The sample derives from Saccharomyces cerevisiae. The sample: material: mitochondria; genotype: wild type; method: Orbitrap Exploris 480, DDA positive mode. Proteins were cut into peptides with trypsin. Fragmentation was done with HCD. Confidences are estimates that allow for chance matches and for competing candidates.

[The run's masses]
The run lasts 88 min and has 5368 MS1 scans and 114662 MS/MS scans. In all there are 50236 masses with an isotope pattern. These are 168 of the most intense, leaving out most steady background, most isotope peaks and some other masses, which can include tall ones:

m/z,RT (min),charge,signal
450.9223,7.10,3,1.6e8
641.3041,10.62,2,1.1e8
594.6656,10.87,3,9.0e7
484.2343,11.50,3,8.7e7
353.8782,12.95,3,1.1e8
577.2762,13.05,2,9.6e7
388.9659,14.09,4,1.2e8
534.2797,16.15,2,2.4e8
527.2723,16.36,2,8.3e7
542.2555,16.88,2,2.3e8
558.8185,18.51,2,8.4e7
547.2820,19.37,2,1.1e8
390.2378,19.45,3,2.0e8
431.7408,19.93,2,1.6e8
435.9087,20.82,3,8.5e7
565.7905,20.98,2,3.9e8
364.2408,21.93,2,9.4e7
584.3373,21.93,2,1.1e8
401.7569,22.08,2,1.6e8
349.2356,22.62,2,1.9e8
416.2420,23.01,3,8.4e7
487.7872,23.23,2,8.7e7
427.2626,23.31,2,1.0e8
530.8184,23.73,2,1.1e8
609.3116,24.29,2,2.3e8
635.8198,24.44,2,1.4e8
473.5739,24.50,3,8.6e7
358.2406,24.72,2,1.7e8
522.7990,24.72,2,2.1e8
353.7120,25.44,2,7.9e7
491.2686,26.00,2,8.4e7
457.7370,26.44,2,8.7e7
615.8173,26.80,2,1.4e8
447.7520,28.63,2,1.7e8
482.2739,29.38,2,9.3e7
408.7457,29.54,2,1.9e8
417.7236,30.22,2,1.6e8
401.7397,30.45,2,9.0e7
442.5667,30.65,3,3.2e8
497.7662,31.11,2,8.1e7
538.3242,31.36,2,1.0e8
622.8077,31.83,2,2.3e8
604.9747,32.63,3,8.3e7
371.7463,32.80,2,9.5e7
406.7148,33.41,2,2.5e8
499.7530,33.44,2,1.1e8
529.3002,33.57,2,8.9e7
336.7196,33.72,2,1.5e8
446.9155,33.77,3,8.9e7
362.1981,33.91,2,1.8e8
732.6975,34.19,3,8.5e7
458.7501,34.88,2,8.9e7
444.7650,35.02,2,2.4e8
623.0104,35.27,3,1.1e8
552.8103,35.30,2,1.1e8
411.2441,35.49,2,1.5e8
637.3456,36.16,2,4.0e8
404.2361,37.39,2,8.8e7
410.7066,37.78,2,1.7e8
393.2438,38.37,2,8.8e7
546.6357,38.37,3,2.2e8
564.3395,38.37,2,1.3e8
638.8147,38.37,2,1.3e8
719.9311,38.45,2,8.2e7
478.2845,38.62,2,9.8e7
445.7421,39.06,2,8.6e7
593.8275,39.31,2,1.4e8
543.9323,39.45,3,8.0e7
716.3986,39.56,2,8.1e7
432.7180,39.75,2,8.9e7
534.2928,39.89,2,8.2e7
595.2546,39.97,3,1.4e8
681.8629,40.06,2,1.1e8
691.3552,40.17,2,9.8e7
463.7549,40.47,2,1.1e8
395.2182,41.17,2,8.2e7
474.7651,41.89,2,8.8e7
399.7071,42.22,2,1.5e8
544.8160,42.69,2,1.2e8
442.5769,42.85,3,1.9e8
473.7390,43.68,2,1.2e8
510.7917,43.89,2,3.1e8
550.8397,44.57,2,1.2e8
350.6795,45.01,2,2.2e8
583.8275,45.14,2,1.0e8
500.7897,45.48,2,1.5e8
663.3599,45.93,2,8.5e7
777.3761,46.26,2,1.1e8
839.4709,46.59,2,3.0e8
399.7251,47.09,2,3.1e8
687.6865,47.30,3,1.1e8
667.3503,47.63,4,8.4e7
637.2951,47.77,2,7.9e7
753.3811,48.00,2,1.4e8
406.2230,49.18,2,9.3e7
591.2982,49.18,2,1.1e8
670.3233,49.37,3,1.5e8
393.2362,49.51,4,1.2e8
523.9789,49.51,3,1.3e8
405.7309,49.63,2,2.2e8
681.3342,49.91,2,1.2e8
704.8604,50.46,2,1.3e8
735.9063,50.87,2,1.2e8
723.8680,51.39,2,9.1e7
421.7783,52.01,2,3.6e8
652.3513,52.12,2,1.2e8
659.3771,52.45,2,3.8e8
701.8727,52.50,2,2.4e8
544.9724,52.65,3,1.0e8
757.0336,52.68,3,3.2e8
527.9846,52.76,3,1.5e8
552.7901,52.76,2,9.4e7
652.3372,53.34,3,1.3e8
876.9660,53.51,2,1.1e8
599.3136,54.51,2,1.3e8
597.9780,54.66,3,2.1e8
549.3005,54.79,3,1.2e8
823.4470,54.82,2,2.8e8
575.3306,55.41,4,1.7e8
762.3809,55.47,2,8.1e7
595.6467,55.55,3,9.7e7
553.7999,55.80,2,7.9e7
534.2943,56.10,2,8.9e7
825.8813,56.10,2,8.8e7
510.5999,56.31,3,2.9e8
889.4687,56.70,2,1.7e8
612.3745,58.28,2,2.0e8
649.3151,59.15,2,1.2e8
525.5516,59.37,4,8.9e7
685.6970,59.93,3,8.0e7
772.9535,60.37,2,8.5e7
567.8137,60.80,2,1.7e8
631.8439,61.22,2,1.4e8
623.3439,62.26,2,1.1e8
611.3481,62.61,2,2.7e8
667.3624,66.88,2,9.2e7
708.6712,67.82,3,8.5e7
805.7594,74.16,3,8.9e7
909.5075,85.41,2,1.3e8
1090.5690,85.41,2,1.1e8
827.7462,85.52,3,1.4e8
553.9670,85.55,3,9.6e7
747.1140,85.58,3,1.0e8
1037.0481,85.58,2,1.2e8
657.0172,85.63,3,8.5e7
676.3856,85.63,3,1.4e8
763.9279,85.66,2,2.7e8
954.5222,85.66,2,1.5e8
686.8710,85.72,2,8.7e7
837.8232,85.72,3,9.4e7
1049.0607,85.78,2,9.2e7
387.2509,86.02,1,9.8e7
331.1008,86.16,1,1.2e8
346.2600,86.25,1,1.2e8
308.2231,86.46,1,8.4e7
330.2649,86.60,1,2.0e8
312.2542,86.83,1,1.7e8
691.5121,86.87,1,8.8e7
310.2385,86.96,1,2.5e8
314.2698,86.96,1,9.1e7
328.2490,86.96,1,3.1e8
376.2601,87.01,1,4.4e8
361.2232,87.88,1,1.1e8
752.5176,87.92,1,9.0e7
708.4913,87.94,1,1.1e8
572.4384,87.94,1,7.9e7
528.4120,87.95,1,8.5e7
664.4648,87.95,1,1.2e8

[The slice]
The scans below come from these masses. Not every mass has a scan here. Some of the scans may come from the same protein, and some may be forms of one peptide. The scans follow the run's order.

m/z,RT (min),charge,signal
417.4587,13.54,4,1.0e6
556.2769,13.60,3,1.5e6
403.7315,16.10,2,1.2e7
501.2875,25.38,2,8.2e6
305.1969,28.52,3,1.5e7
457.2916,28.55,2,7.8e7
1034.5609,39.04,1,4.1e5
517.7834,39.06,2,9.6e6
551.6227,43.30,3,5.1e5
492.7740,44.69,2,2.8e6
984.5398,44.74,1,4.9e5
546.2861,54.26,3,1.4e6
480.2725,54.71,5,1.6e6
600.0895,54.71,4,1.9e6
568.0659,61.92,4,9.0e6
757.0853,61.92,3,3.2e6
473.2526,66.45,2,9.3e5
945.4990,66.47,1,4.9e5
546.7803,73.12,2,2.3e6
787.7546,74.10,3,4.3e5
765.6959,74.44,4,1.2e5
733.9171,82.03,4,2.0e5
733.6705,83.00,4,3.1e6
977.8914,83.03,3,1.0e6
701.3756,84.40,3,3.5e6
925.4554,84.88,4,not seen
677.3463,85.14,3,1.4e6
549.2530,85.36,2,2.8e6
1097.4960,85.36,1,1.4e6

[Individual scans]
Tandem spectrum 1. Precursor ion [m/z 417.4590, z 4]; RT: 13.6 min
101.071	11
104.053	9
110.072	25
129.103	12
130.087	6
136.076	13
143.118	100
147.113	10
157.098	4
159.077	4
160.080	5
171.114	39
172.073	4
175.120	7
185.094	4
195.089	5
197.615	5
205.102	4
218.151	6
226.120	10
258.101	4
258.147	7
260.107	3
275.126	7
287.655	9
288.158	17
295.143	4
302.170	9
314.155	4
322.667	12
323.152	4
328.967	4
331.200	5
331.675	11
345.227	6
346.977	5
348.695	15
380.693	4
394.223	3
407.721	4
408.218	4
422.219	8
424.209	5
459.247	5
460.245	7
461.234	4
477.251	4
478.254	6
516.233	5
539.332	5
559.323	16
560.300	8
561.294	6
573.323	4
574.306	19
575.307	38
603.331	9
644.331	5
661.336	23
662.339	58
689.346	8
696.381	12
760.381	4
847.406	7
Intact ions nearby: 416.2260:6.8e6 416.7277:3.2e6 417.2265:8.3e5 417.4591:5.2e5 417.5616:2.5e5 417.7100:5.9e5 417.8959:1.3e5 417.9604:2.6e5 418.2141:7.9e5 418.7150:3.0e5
Labelled peaks: 175.120 y1 | 459.247 y3 | 560.300 y4 | 689.346 y5 | 760.381 y6 | 380.693 y6²⁺ | 847.406 y7 | 424.209 y7²⁺ | 195.089 b2 | 323.152 b4 | 422.219 b5 | 295.143 b7-H2O²⁺ | 394.223 a5 | 101.071 Q immonium | 110.072 H immonium
Peptide: GHAGVQGNVSAETHFR
Probability: 90%
Apparently also in the isolation window: GLSPQMAK (2+), giving 147.113 y1 | 171.114 b2 | 218.151 y2 | 258.147 b3 | 477.251 y4 | 574.306 y5 | 661.336 y6

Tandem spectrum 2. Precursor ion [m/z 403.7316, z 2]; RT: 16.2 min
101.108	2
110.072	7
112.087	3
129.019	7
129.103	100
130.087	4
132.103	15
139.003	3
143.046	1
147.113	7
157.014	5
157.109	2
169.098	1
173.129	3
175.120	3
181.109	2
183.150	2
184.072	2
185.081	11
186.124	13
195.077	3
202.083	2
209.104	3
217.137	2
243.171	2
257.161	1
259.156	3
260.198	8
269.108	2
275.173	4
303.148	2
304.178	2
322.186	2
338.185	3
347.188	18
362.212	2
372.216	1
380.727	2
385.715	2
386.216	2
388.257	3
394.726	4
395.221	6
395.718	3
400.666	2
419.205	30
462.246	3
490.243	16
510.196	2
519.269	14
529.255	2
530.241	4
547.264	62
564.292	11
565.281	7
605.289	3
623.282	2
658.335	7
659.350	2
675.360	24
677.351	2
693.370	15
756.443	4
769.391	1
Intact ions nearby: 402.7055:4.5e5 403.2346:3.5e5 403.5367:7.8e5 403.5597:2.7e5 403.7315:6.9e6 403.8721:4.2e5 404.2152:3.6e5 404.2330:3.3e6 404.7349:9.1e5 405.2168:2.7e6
Labelled peaks: 132.103 y1 | 260.198 y2 | 388.257 y4 | 304.178 b2 | 419.205 b3 | 490.243 b4 | 547.264 b5 | 675.360 b6 | 338.185 b6²⁺ | 243.171 y2-NH3 | 529.255 b5-H2O | 530.241 b5-NH3 | 658.335 b6-NH3 | 462.246 a4 | 519.269 a5 | 394.726 p-H2O²⁺ | 395.221 p-NH3²⁺ | 257.161 internal AGK | 101.108 K immonium | 112.087 R-NH3 immonium
Peptide: RFDAGKI
Probability: 99%

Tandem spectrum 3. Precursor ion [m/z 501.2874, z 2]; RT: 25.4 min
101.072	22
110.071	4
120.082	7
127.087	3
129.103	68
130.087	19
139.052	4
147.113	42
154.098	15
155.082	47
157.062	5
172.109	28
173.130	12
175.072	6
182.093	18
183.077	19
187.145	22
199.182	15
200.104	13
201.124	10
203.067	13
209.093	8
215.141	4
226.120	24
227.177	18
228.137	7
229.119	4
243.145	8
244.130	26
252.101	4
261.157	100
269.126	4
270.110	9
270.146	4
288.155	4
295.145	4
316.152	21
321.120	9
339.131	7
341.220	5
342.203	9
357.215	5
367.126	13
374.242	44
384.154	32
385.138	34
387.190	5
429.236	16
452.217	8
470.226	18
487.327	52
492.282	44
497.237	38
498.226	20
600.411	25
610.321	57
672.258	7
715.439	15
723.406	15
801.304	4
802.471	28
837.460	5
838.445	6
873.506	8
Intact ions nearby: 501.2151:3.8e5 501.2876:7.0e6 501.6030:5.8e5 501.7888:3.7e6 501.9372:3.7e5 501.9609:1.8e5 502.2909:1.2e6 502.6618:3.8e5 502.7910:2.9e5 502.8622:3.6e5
Labelled peaks: 147.113 y1 | 261.157 y2 | 374.242 y3 | 487.327 y4 | 600.411 y5 | 715.439 y6 | 802.471 y7 | 873.506 y8 | 200.104 b2 | 129.103 y1-H2O | 130.087 y1-NH3 | 243.145 y2-H2O | 244.130 y2-NH3 | 357.215 y3-NH3 | 182.093 b2-H2O | 183.077 b2-NH3 | 269.126 b3-H2O | 270.110 b3-NH3 | 384.154 b4-H2O | 385.138 b4-NH3 | 497.237 b5-H2O | 498.226 b5-NH3 | 610.321 b6-H2O | 723.406 b7-H2O | 101.072 a1 | 172.109 a2 | 492.282 p-H2O²⁺ | 175.072 internal SD-CO | 199.182 internal IL-CO | 201.124 internal DI-CO | 203.067 internal SD | 227.177 internal IL | 228.137 internal IN | 229.119 internal DI | 316.152 internal SDI | 341.220 internal LIN | 342.203 internal DIL | 387.190 internal ASDI | 429.236 internal SDIL
Peptide: QASDILINK
Probability: 99%

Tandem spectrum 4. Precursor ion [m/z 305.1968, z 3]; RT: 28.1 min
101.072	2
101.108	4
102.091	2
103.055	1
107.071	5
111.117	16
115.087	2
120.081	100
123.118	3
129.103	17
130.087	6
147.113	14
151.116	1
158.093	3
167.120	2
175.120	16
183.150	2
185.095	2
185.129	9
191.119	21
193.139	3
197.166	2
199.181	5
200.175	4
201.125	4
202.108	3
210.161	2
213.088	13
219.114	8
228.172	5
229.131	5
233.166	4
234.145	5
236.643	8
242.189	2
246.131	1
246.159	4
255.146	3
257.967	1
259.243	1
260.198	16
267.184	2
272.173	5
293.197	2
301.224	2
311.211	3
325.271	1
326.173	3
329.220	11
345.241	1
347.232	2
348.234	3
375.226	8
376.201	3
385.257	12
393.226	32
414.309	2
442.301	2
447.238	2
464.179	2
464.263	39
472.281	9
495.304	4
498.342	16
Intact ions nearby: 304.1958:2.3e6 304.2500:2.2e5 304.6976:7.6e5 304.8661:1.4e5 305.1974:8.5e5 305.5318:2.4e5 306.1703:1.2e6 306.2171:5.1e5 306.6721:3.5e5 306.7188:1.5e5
Labelled peaks: 147.113 y1 | 260.198 y2 | 375.226 y3 | 472.281 y4 | 236.643 y4²⁺ | 228.172 b2 | 329.220 b3 | 442.301 b4 | 129.103 y1-H2O | 130.087 y1-NH3 | 242.189 y2-H2O | 210.161 b2-H2O | 311.211 b3-H2O | 101.108 a1 | 200.175 a2 | 301.224 a3 | 414.309 a4
Peptide: KVTLPDLK
Probability: 99%

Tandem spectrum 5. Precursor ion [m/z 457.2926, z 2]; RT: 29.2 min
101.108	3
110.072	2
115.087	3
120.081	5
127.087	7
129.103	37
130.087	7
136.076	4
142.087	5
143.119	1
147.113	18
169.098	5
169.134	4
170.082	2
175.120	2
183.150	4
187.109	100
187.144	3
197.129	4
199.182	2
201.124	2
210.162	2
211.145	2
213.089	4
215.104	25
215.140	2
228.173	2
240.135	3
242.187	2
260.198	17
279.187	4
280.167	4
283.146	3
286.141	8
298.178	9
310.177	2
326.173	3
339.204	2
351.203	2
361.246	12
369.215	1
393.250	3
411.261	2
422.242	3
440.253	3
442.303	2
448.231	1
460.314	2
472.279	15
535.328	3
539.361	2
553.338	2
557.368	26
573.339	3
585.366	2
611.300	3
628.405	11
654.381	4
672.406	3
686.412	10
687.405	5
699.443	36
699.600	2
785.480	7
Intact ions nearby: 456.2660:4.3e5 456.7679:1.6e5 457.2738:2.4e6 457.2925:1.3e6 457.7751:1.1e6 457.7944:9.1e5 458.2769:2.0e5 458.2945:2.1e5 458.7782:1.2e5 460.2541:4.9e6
The same neutral mass as scan 4, at another charge. Shared peaks include scan 4's b2, b4, y1, y2 and y4.
Labelled peaks: 147.113 y1 | 260.198 y2 | 472.279 y4 | 585.366 y5 | 686.412 y6 | 785.480 y7 | 228.173 b2 | 442.303 b4 | 539.361 b5 | 654.381 b6 | 129.103 y1-H2O | 130.087 y1-NH3 | 242.187 y2-H2O | 210.162 b2-H2O | 211.145 b2-NH3 | 101.108 a1
Peptide: KVTLPDLK
Probability: 99%

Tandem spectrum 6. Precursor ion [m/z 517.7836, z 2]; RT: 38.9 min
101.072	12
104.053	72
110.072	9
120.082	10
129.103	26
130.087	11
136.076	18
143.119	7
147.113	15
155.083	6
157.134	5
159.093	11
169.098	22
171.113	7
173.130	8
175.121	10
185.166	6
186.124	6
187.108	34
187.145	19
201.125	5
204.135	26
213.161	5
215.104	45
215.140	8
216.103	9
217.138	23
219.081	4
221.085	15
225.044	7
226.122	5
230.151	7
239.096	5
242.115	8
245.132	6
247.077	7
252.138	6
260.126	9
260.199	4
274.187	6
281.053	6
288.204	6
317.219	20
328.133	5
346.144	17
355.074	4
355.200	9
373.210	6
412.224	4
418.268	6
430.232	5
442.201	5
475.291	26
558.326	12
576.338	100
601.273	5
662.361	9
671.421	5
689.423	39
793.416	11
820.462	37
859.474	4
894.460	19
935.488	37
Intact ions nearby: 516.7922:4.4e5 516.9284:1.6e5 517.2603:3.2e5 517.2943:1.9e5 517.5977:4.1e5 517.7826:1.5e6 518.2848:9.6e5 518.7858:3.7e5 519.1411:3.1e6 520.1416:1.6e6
Labelled peaks: 147.113 y1 | 204.135 y2 | 317.219 y3 | 418.268 y4 | 475.291 y5 | 576.338 y6 | 689.423 y7 | 820.462 y8 | 935.488 y9 | 215.104 b2 | 346.144 b3 | 129.103 y1-H2O | 130.087 y1-NH3 | 186.124 y2-H2O | 558.326 y6-H2O | 328.133 b3-H2O | 187.108 a2 | 143.119 internal LG-CO | 171.113 internal LG | 187.145 internal IT-CO | 215.140 internal IT | 217.138 internal MI-CO | 219.081 internal DM-CO | 242.115 internal TGT-H2O | 245.132 internal MI | 247.077 internal DM | 260.126 internal TGT | 373.210 internal ITGT | 104.053 M immonium
Peptide: VDMITGTLGK
Probability: 99%

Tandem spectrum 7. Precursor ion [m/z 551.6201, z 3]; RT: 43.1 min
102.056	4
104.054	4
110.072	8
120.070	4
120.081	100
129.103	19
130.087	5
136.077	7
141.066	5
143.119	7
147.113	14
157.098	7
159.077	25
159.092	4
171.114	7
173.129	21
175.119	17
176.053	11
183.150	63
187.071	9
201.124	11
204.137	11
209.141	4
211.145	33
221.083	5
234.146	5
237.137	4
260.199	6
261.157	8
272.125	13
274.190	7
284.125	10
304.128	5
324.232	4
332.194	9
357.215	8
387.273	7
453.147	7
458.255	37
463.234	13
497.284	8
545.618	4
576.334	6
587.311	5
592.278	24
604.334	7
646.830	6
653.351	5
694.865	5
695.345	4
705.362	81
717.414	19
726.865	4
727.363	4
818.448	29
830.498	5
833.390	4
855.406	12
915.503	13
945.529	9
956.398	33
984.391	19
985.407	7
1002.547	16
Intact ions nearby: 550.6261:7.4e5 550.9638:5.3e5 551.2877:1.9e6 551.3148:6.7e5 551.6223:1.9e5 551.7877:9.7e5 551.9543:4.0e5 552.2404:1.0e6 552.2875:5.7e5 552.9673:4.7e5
Compared with scan 6, this peptide measures about 618.29 Da heavier. Shared peaks include scan 6's y1, y2 and y6. Shifted by that mass: that scan's b2 to 833.390 (b7 here).
Labelled peaks: 147.113 y1 | 204.137 y2 | 576.334 y6 | 653.351 y12²⁺ | 726.865 y13²⁺ | 201.124 b2 | 833.390 b7 | 129.103 y1-H2O | 130.087 y1-NH3 | 458.255 y5-NH3 | 587.311 y11-NH3²⁺ | 694.865 y13-CH4SO²⁺ | 173.129 a2 | 545.618 p-H2O³⁺ | 104.054 M immonium | 727.363 y13²⁺ isotope
Peptide: TVM(ox)DRVDMITGTLGK
Probability: 75%
Runners-up: TVMDRVDM(ox)ITGTLGK (confidence 15%)
Apparently also in the isolation window: DAPIIEMAGGK (2+), giving 187.071 b2 | 261.157 y3 | 284.125 b3 | 332.194 y4 | 463.234 y5 | 592.278 y6 | 705.362 y7 | 818.448 y8 | 915.503 y9

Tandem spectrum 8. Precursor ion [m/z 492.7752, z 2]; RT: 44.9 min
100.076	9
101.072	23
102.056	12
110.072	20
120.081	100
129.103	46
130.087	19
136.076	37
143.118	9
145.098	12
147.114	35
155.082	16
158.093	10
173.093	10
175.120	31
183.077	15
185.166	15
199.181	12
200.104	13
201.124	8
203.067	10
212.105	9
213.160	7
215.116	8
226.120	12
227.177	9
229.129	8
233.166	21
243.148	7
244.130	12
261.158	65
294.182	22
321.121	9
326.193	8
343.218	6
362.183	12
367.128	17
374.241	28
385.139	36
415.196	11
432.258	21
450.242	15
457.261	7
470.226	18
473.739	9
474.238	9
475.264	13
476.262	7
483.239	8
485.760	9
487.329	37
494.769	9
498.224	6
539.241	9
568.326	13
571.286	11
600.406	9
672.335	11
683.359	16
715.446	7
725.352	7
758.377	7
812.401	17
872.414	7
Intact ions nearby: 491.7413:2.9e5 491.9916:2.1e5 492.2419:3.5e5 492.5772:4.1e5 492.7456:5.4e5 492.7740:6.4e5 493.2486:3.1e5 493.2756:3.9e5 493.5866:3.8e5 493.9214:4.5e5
Against scan 3, the neutral mass is about 17.02 Da lighter. Recurring here: that scan's y1, y2, y3, y4, y5 and y6. Moved by the same mass: scan 3's b2 to 183.077.
Labelled peaks: 147.114 y1 | 261.158 y2 | 374.241 y3 | 487.329 y4 | 600.406 y5 | 715.446 y6 | 183.077 b2 | 385.139 b4 | 498.224 b5 | 129.103 y1-H2O | 130.087 y1-NH3 | 243.148 y2-H2O | 244.130 y2-NH3 | 367.128 b4-H2O | 155.082 a2 | 470.226 a5 | 101.072 Q immonium
Peptide: (pyro)-QASDILINK
Probability: 99%

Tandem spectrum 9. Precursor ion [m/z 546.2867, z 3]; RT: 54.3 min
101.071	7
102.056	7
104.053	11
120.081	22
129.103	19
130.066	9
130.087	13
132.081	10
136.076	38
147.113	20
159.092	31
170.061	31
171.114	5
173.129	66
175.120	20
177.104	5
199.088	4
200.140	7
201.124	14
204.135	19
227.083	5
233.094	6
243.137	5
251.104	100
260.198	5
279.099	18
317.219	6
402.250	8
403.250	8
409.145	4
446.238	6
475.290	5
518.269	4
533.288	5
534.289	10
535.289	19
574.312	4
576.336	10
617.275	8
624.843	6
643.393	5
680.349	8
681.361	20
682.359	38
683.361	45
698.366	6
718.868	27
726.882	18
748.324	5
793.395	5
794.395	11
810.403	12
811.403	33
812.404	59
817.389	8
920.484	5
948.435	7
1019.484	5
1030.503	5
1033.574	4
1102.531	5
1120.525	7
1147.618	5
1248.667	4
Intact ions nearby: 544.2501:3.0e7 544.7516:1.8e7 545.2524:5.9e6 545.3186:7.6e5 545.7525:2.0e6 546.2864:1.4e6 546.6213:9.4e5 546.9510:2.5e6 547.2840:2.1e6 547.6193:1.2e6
Compared with scan 6, the neutral mass is about 602.29 Da heavier. The peaks in common include scan 6's y1, y2, y3, y5 and y6. Shifted by that mass: scan 6's b2 to 817.389 (b7 here), b3 to 948.435 (b8 here).
Labelled peaks: 147.113 y1 | 204.135 y2 | 317.219 y3 | 475.290 y5 | 576.336 y6 | 718.868 y13²⁺ | 201.124 b2 | 817.389 b7 | 948.435 b8 | 129.103 y1-H2O | 130.087 y1-NH3 | 173.129 a2 | 104.053 M immonium
Peptide: TVMDRVDMITGTLGK
Probability: 99%

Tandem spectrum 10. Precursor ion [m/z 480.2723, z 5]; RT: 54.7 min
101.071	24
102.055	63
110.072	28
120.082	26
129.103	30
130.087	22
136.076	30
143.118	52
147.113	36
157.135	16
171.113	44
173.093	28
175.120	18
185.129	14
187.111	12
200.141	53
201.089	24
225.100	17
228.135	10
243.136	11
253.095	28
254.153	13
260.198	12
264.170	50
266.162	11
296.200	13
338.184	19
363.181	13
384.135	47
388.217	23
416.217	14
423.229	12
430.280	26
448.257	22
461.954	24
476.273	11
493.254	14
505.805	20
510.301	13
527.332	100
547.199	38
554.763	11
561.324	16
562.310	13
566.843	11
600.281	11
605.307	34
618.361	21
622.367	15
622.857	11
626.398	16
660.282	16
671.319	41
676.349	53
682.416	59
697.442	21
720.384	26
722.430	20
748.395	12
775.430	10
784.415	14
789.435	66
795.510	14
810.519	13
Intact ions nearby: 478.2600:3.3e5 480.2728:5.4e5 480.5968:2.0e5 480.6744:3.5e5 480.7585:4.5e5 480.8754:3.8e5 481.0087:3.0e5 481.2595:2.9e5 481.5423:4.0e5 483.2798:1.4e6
Labelled peaks: 147.113 y1 | 626.398 y5 | 697.442 y6 | 810.519 y7 | 505.805 y9²⁺ | 228.135 b2 | 493.254 b5 | 720.384 b7 | 129.103 y1-H2O | 130.087 y1-NH3 | 561.324 y10-H2O²⁺ | 618.361 y11-NH3²⁺ | 338.184 b4-H2O | 200.141 a2 | 102.055 E immonium | 110.072 H immonium
Peptide: NIAGHNIPTLNLEAELATLHKK
Probability: 90%

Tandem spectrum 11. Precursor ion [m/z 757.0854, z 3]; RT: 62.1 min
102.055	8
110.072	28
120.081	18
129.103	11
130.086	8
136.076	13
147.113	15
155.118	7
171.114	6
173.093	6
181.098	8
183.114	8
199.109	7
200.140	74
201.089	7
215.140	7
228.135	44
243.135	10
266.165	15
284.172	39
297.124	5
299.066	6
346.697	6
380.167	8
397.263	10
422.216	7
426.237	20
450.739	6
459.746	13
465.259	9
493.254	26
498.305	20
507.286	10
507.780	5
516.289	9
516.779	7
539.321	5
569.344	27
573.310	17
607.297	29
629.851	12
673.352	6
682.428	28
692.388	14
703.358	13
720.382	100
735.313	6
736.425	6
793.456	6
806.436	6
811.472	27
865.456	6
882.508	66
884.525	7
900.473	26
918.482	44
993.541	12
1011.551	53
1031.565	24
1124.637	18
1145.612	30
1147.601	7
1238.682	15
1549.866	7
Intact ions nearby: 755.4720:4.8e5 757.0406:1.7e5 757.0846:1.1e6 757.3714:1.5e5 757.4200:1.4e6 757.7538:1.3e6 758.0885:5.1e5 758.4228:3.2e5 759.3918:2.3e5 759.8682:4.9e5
Compared with scan 10, the neutral mass is about 128.09 Da lighter. Recurring here: scan 10's b2, b5, b7 and y1. Moved by the same mass: scan 10's y5 to 498.305 (y4 here), y6 to 569.344 (y5 here), y7 to 682.428 (y6 here).
Labelled peaks: 147.113 y1 | 284.172 y2 | 498.305 y4 | 569.344 y5 | 682.428 y6 | 811.472 y7 | 882.508 y8 | 1011.551 y9 | 1124.637 y10 | 1238.682 y11 | 1549.866 y14 | 228.135 b2 | 493.254 b5 | 607.297 b6 | 720.382 b7 | 918.482 b9 | 459.746 b9²⁺ | 1031.565 b10 | 516.289 b10²⁺ | 1145.612 b11 | 573.310 b11²⁺ | 629.851 b12²⁺ | 993.541 b19²⁺ | 129.103 y1-H2O | 130.086 y1-NH3 | 266.165 y2-H2O | 793.456 y7-H2O | 703.358 b7-NH3 | 900.473 b9-H2O | 450.739 b9-H2O²⁺ | 507.286 b10-H2O²⁺ | 507.780 b10-NH3²⁺ | 200.140 a2 | 465.259 a5 | 692.388 a7 | 171.114 internal PT-CO | 173.093 internal AT | 181.098 internal PT-H2O | 199.109 internal PT | 201.089 internal EA | 215.140 internal TL | 243.135 internal LE | 380.167 internal AGHN | 422.216 internal GHNI | 426.237 internal NIPT | 539.321 internal PTLNL | 102.055 E immonium | 110.072 H immonium
Peptide: NIAGHNIPTLNLEAELATLHK
Probability: 99%

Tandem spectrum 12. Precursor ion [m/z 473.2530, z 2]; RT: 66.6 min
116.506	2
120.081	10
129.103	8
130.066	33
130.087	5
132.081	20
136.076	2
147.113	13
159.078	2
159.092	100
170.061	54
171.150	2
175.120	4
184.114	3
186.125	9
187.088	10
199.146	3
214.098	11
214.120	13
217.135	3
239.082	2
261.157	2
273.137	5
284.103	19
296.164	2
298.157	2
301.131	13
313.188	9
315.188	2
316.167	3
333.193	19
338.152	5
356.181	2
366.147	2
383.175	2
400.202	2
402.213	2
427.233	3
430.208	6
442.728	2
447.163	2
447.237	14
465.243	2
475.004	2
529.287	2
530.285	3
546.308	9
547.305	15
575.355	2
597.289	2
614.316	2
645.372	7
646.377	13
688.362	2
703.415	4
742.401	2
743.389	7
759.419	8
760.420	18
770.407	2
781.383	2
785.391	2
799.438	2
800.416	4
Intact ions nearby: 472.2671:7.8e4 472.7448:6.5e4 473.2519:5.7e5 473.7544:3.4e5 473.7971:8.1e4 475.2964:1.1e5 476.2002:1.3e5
Labelled peaks: 147.113 y1 | 333.193 y2 | 447.237 y3 | 546.308 y4 | 645.372 y5 | 759.419 y6 | 301.131 b2 | 400.202 b3 | 129.103 y1-H2O | 130.087 y1-NH3 | 316.167 y2-NH3 | 430.208 y3-NH3 | 284.103 b2-NH3 | 383.175 b3-NH3 | 781.383 b6-H2O | 273.137 a2 | 171.150 internal VV-CO | 186.125 internal NV-CO | 199.146 internal VV | 214.120 internal NV | 313.188 internal NVV | 427.233 internal NVVN | 159.092 W immonium
Peptide: WNVVNWK
Probability: 99%

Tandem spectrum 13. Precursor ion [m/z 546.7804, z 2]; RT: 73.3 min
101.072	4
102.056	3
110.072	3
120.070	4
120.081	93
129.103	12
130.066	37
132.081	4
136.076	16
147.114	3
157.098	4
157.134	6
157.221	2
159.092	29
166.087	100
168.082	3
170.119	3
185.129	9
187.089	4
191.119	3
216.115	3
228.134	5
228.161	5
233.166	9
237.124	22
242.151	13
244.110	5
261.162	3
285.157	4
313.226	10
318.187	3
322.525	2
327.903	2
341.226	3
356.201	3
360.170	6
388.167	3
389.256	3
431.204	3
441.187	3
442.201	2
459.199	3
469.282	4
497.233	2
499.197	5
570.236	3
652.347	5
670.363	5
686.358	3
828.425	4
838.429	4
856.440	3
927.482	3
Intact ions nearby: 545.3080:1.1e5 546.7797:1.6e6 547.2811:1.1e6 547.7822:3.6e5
Labelled peaks: 166.087 y1 | 237.124 y2 | 185.129 b2 | 242.151 b3 | 341.226 b4 | 469.282 b5 | 670.363 b8 | 856.440 b9 | 927.482 b10 | 652.347 b8-H2O | 838.429 b9-H2O | 157.134 a2 | 313.226 a4 | 129.103 internal GV-CO | 157.098 internal GV | 216.115 internal GW-CO | 228.134 internal VQ | 244.110 internal GW | 285.157 internal GVQ | 388.167 internal GSGW | 101.072 Q immonium | 120.081 F immonium | 159.092 W immonium
Peptide: LAGVQGSGWAF
Probability: 99%

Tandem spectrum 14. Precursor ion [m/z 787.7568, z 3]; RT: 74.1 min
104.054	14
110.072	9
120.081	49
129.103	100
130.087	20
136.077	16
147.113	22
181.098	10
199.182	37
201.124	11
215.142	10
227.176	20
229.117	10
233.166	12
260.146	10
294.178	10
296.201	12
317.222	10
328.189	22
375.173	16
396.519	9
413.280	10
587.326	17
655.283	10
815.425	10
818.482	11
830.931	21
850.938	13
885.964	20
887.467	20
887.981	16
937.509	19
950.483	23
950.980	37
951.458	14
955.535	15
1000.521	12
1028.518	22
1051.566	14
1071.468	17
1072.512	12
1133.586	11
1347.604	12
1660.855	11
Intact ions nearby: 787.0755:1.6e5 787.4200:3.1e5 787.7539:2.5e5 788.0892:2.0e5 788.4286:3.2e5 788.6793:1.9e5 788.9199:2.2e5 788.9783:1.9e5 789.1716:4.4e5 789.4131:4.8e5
Labelled peaks: 147.113 y1 | 317.222 y3 | 818.482 y8 | 955.535 y9 | 1660.855 y15 | 830.931 y15²⁺ | 887.467 y16²⁺ | 260.146 b2 | 375.173 b3 | 587.326 b5 | 850.938 b15²⁺ | 129.103 y1-H2O | 130.087 y1-NH3 | 1051.566 y10-H2O | 328.189 internal DLV | 104.054 M immonium | 110.072 H immonium | 120.081 F immonium
Peptide: MKDLVIFSDELNHASMIVGIK picked at isotope +1
Probability: 90%

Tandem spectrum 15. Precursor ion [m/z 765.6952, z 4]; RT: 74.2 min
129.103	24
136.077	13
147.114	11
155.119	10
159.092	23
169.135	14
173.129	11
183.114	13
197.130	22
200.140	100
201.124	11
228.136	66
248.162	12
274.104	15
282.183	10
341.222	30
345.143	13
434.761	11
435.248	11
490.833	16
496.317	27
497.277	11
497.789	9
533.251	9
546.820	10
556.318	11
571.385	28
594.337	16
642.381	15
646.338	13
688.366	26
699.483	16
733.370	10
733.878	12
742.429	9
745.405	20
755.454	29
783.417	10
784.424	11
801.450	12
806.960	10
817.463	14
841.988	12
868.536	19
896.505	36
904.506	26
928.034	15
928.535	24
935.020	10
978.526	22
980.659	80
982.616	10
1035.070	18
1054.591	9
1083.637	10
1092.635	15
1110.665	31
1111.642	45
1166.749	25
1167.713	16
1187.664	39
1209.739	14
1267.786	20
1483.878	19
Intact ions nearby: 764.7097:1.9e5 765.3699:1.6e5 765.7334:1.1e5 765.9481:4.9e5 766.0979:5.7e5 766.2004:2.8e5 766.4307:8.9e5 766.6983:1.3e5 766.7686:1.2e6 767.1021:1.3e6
Labelled peaks: 147.114 y1 | 688.366 y7 | 801.450 y8 | 1110.665 y11 | 1209.739 y12 | 928.034 y18²⁺ | 200.140 b2 | 783.417 b7 | 896.505 b8 | 497.277 b9²⁺ | 1092.635 b10 | 546.820 b10²⁺ | 129.103 y1-H2O | 201.124 y2-NH3 | 784.424 y8-NH3 | 183.114 b2-NH3 | 533.251 internal PNPSH | 646.338 internal PNPSHI | 928.535 y18²⁺ isotope
Peptide: KAFHELGIPVIPNPSHIVPVLIGNADLAK
Probability: 90%

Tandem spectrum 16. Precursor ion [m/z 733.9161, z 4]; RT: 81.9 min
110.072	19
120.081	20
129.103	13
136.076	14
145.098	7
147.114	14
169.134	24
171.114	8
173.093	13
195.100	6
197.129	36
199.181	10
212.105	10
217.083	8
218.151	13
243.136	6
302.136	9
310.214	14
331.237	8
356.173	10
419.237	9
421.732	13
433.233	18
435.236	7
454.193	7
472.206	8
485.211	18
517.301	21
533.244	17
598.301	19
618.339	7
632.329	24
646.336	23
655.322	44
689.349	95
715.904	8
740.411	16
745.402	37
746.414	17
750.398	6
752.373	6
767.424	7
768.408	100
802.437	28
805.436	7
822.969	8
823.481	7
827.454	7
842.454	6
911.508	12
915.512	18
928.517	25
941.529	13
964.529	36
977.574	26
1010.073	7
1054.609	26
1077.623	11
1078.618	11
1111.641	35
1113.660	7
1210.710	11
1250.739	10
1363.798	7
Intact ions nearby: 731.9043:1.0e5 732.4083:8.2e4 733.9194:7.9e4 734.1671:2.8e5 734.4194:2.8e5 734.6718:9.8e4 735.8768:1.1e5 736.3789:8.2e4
Labelled peaks: 147.114 y1 | 218.151 y2 | 331.237 y3 | 517.301 y5 | 632.329 y6 | 689.349 y7 | 802.437 y8 | 915.512 y9 | 1111.641 y11 | 1210.710 y12 | 822.969 y16²⁺ | 928.517 y18²⁺ | 356.173 b3 | 485.211 b4 | 598.301 b5 | 655.322 b6 | 768.408 b7 | 433.233 b8²⁺ | 964.529 b9 | 1077.623 b10 | 805.436 b15²⁺ | 911.508 b17²⁺ | 129.103 y1-H2O | 750.398 b7-H2O | 1113.660 b21-H2O²⁺ | 740.411 a7 | 169.134 internal PV-CO | 171.114 internal LG | 197.129 internal PV | 212.105 internal PN | 243.136 internal EL | 310.214 internal IPV | 435.236 internal PSHI | 646.336 internal PNPSHI | 110.072 H immonium | 120.081 F immonium | 1078.618 b10 isotope
Peptide: AFHELGIPVIPNPSHIVPVLIGN(deam)ADLAK
Probability: 99%

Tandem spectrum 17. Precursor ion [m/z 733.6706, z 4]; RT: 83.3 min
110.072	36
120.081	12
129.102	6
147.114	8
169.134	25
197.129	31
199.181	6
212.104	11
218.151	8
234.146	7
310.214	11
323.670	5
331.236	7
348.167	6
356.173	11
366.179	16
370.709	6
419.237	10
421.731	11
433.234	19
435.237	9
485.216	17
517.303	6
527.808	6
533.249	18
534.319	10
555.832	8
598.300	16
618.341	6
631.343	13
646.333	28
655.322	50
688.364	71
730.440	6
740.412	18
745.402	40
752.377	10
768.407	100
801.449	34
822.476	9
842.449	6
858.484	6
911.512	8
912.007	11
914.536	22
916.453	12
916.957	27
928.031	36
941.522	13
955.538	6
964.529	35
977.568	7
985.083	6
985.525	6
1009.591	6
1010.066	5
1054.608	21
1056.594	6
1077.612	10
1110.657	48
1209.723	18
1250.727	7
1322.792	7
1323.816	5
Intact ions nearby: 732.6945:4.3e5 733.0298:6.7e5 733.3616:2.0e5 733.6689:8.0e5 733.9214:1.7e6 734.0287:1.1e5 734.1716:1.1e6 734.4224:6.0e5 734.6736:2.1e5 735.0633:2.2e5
Relative to scan 16, the neutral mass is about 0.98 Da lighter. The peaks in common include that scan's b8²⁺, b9, b10, b17²⁺, y1, y2, y3 and y5. Moved by the same mass: scan 16's y6 to 631.343, y7 to 688.364, y8 to 801.449, y9 to 914.536, y11 to 1110.657.
Labelled peaks: 147.114 y1 | 218.151 y2 | 331.236 y3 | 517.303 y5 | 631.343 y6 | 688.364 y7 | 801.449 y8 | 914.536 y9 | 1110.657 y11 | 555.832 y11²⁺ | 1209.723 y12 | 730.440 y14²⁺ | 822.476 y16²⁺ | 928.031 y18²⁺ | 356.173 b3 | 485.216 b4 | 598.300 b5 | 655.322 b6 | 768.407 b7 | 433.234 b8²⁺ | 964.529 b9 | 1077.612 b10 | 911.512 b17²⁺ | 129.102 y1-H2O | 740.412 a7 | 169.134 internal PV-CO | 197.129 internal PV | 212.104 internal PN | 310.214 internal IPV | 435.237 internal PSHI | 533.249 internal PNPSH | 646.333 internal PNPSHI | 110.072 H immonium | 120.081 F immonium | 912.007 b17²⁺ isotope
Peptide: AFHELGIPVIPNPSHIVPVLIGNADLAK
Probability: 99%

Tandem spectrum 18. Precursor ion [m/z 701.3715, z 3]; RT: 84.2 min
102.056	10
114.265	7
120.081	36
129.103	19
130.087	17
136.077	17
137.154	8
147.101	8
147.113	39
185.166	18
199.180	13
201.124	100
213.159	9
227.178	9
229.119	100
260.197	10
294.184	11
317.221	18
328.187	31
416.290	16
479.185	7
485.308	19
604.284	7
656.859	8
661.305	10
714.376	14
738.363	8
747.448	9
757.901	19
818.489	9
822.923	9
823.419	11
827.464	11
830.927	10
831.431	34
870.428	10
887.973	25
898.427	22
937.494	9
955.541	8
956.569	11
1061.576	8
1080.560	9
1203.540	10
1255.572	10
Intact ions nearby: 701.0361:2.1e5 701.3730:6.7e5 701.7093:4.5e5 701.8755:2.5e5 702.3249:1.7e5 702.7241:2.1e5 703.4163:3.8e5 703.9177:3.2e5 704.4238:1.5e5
Labelled peaks: 147.113 y1 | 260.197 y2 | 317.221 y3 | 416.290 y4 | 747.448 y7 | 818.489 y8 | 955.541 y9 | 656.859 y12²⁺ | 714.376 y13²⁺ | 831.431 y15²⁺ | 887.973 y16²⁺ | 937.494 y17²⁺ | 229.119 b2 | 328.187 b3 | 129.103 y1-H2O | 130.087 y1-NH3 | 201.124 a2 | 185.166 internal LV-CO | 213.159 internal LV | 102.056 E immonium | 120.081 F immonium
Peptide: DLVIFSDELN(deam)HASMIVGIK
Probability: 90%

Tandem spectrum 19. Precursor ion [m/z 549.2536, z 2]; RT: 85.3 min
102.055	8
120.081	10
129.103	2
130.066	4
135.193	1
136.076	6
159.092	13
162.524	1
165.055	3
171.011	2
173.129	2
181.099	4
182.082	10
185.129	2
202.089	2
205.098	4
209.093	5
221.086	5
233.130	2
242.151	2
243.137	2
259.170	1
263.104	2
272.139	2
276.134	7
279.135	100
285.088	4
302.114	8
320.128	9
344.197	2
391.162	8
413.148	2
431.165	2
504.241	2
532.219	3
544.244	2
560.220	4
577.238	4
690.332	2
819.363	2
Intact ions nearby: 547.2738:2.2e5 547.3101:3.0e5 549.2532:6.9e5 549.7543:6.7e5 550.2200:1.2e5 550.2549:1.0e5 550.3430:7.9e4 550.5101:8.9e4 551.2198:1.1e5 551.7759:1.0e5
Labelled peaks: 182.082 y1 | 279.135 y2 | 302.114 b2 | 577.238 b5 | 690.332 b6 | 819.363 b7 | 431.165 b3-H2O | 185.129 internal AL | 205.098 internal FG | 242.151 internal GAL | 243.137 internal LE | 263.104 internal DF | 276.134 internal FGA | 320.128 internal DFG | 391.162 internal DFGA | 102.055 E immonium | 120.081 F immonium | 136.076 Y immonium | 159.092 W immonium
Peptide: WDFGALEPY
Probability: 99%

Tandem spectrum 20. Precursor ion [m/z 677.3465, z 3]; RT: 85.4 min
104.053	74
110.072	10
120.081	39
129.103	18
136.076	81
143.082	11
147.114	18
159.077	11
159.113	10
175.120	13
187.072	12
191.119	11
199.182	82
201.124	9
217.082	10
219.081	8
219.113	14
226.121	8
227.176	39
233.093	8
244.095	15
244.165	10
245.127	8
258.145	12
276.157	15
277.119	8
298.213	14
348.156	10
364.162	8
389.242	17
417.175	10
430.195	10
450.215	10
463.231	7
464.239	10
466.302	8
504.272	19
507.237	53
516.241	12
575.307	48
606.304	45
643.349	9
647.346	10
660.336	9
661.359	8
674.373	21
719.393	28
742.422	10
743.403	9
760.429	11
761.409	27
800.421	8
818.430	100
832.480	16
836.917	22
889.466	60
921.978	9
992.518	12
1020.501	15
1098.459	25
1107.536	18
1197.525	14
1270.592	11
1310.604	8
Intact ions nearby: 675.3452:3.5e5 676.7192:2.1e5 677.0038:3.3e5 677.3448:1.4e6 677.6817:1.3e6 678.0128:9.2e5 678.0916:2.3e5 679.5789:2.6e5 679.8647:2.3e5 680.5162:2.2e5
Labelled peaks: 147.114 y1 | 276.157 y2 | 389.242 y3 | 504.272 y4 | 575.307 y5 | 674.373 y6 | 761.409 y7 | 818.430 y8 | 889.466 y9 | 1020.501 y10 | 1107.536 y11 | 227.176 b2 | 298.213 b3 | 661.359 b6 | 760.429 b7 | 129.103 y1-H2O | 258.145 y2-H2O | 743.403 y7-H2O | 800.421 y8-H2O | 643.349 b6-H2O | 742.422 b7-H2O | 992.518 b9-H2O | 199.182 a2 | 159.077 internal AD-CO | 187.072 internal AD | 191.119 internal AF-CO | 217.082 internal ES | 219.081 internal SM | 219.113 internal AF | 277.119 internal FE | 348.156 internal AFE | 104.053 M immonium | 120.081 F immonium | 136.076 Y immonium
Peptide: LIAFESVYSMAGSVADIEK
Probability: 99%

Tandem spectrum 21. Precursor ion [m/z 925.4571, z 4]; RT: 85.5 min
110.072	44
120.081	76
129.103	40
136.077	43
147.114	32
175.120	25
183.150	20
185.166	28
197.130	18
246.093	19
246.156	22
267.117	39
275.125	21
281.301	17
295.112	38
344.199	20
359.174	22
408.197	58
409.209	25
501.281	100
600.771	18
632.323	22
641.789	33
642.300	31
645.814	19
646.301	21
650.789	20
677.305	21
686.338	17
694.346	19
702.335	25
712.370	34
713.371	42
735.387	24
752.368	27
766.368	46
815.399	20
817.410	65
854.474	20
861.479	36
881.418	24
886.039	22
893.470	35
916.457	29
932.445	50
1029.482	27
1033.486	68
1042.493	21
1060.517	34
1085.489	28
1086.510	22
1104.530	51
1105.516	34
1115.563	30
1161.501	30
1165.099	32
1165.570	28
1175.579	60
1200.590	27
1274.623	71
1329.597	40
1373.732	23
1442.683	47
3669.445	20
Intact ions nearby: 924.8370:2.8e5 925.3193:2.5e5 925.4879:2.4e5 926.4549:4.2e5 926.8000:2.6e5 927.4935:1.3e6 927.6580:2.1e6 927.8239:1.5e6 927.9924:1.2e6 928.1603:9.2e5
Labelled peaks: 175.120 y1 | 246.156 y2 | 713.371 y7 | 735.387 y14²⁺ | 1115.563 y20²⁺ | 1165.099 y21²⁺ | 1200.590 y22²⁺ | 275.125 b2 | 766.368 b6 | 1175.579 b32³⁺ | 641.789 b11-NH3²⁺ | 677.305 b12-NH3²⁺ | 110.072 H immonium | 120.081 F immonium | 136.077 Y immonium
Peptide: HHQTYVNGFNTAVDQFQELSDLLAKEPSPAN(deam)AR
Probability: 75%
Runners-up: HHQTYVN(deam)GFNTAVDQFQELSDLLAKEPSPANAR (confidence 5%); something unlisted (confidence 20%)

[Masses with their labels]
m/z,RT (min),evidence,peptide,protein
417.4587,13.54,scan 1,GHAGVQGNVSAETHFR,BOL1
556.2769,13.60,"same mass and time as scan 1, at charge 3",GHAGVQGNVSAETHFR,BOL1
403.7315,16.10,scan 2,RFDAGKI,SOD2
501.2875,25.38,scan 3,QASDILINK,HEM1
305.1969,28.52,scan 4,KVTLPDLK,SOD2
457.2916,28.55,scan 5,KVTLPDLK,SOD2
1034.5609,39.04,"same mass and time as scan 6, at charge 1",VDMITGTLGK,HEM1
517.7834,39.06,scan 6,VDMITGTLGK,HEM1
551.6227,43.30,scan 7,TVM(ox)DRVDMITGTLGK (site uncertain),HEM1
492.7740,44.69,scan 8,(pyro)-QASDILINK,HEM1
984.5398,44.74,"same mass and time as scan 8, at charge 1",(pyro)-QASDILINK,HEM1
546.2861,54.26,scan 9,TVMDRVDMITGTLGK,HEM1
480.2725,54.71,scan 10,NIAGHNIPTLNLEAELATLHKK,HEM1
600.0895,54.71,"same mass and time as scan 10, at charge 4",NIAGHNIPTLNLEAELATLHKK,HEM1
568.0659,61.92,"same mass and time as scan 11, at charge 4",NIAGHNIPTLNLEAELATLHK,HEM1
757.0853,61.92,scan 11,NIAGHNIPTLNLEAELATLHK,HEM1
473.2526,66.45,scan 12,WNVVNWK,SOD2
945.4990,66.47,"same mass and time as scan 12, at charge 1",WNVVNWK,SOD2
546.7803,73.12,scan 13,LAGVQGSGWAF,SOD2
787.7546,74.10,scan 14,MKDLVIFSDELNHASMIVGIK picked at isotope +1,HEM1
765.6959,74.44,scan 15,KAFHELGIPVIPNPSHIVPVLIGNADLAK,HEM1
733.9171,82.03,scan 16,AFHELGIPVIPNPSHIVPVLIGN(deam)ADLAK,HEM1
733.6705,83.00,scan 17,AFHELGIPVIPNPSHIVPVLIGNADLAK,HEM1
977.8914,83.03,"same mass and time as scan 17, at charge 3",AFHELGIPVIPNPSHIVPVLIGNADLAK,HEM1
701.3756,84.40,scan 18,DLVIFSDELN(deam)HASMIVGIK,HEM1
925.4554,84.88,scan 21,HHQTYVNGFNTAVDQFQELSDLLAKEPSPAN(deam)AR (site uncertain),SOD2
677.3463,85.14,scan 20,LIAFESVYSMAGSVADIEK,HEM1
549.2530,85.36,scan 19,WDFGALEPY,SOD2
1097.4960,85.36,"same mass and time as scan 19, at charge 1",WDFGALEPY,SOD2

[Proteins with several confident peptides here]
- Scans 2, 4, 5, 12, 13, 19 and 21: 6 peptides of Superoxide dismutase [Mn], mitochondrial (SOD2, P00447). These scans cover residues 27-43, 56-88, 151-161, 216-222 and 227-233 of its 233 residues.
- Scans 3, 6, 7, 8, 9, 10, 11, 14, 15, 16, 17, 18 and 20: 10 peptides of 5-aminolevulinate synthase, mitochondrial (HEM1, P09950). These scans cover residues 152-173, 197-217, 248-266, 323-337 and 403-440 of its 548 residues.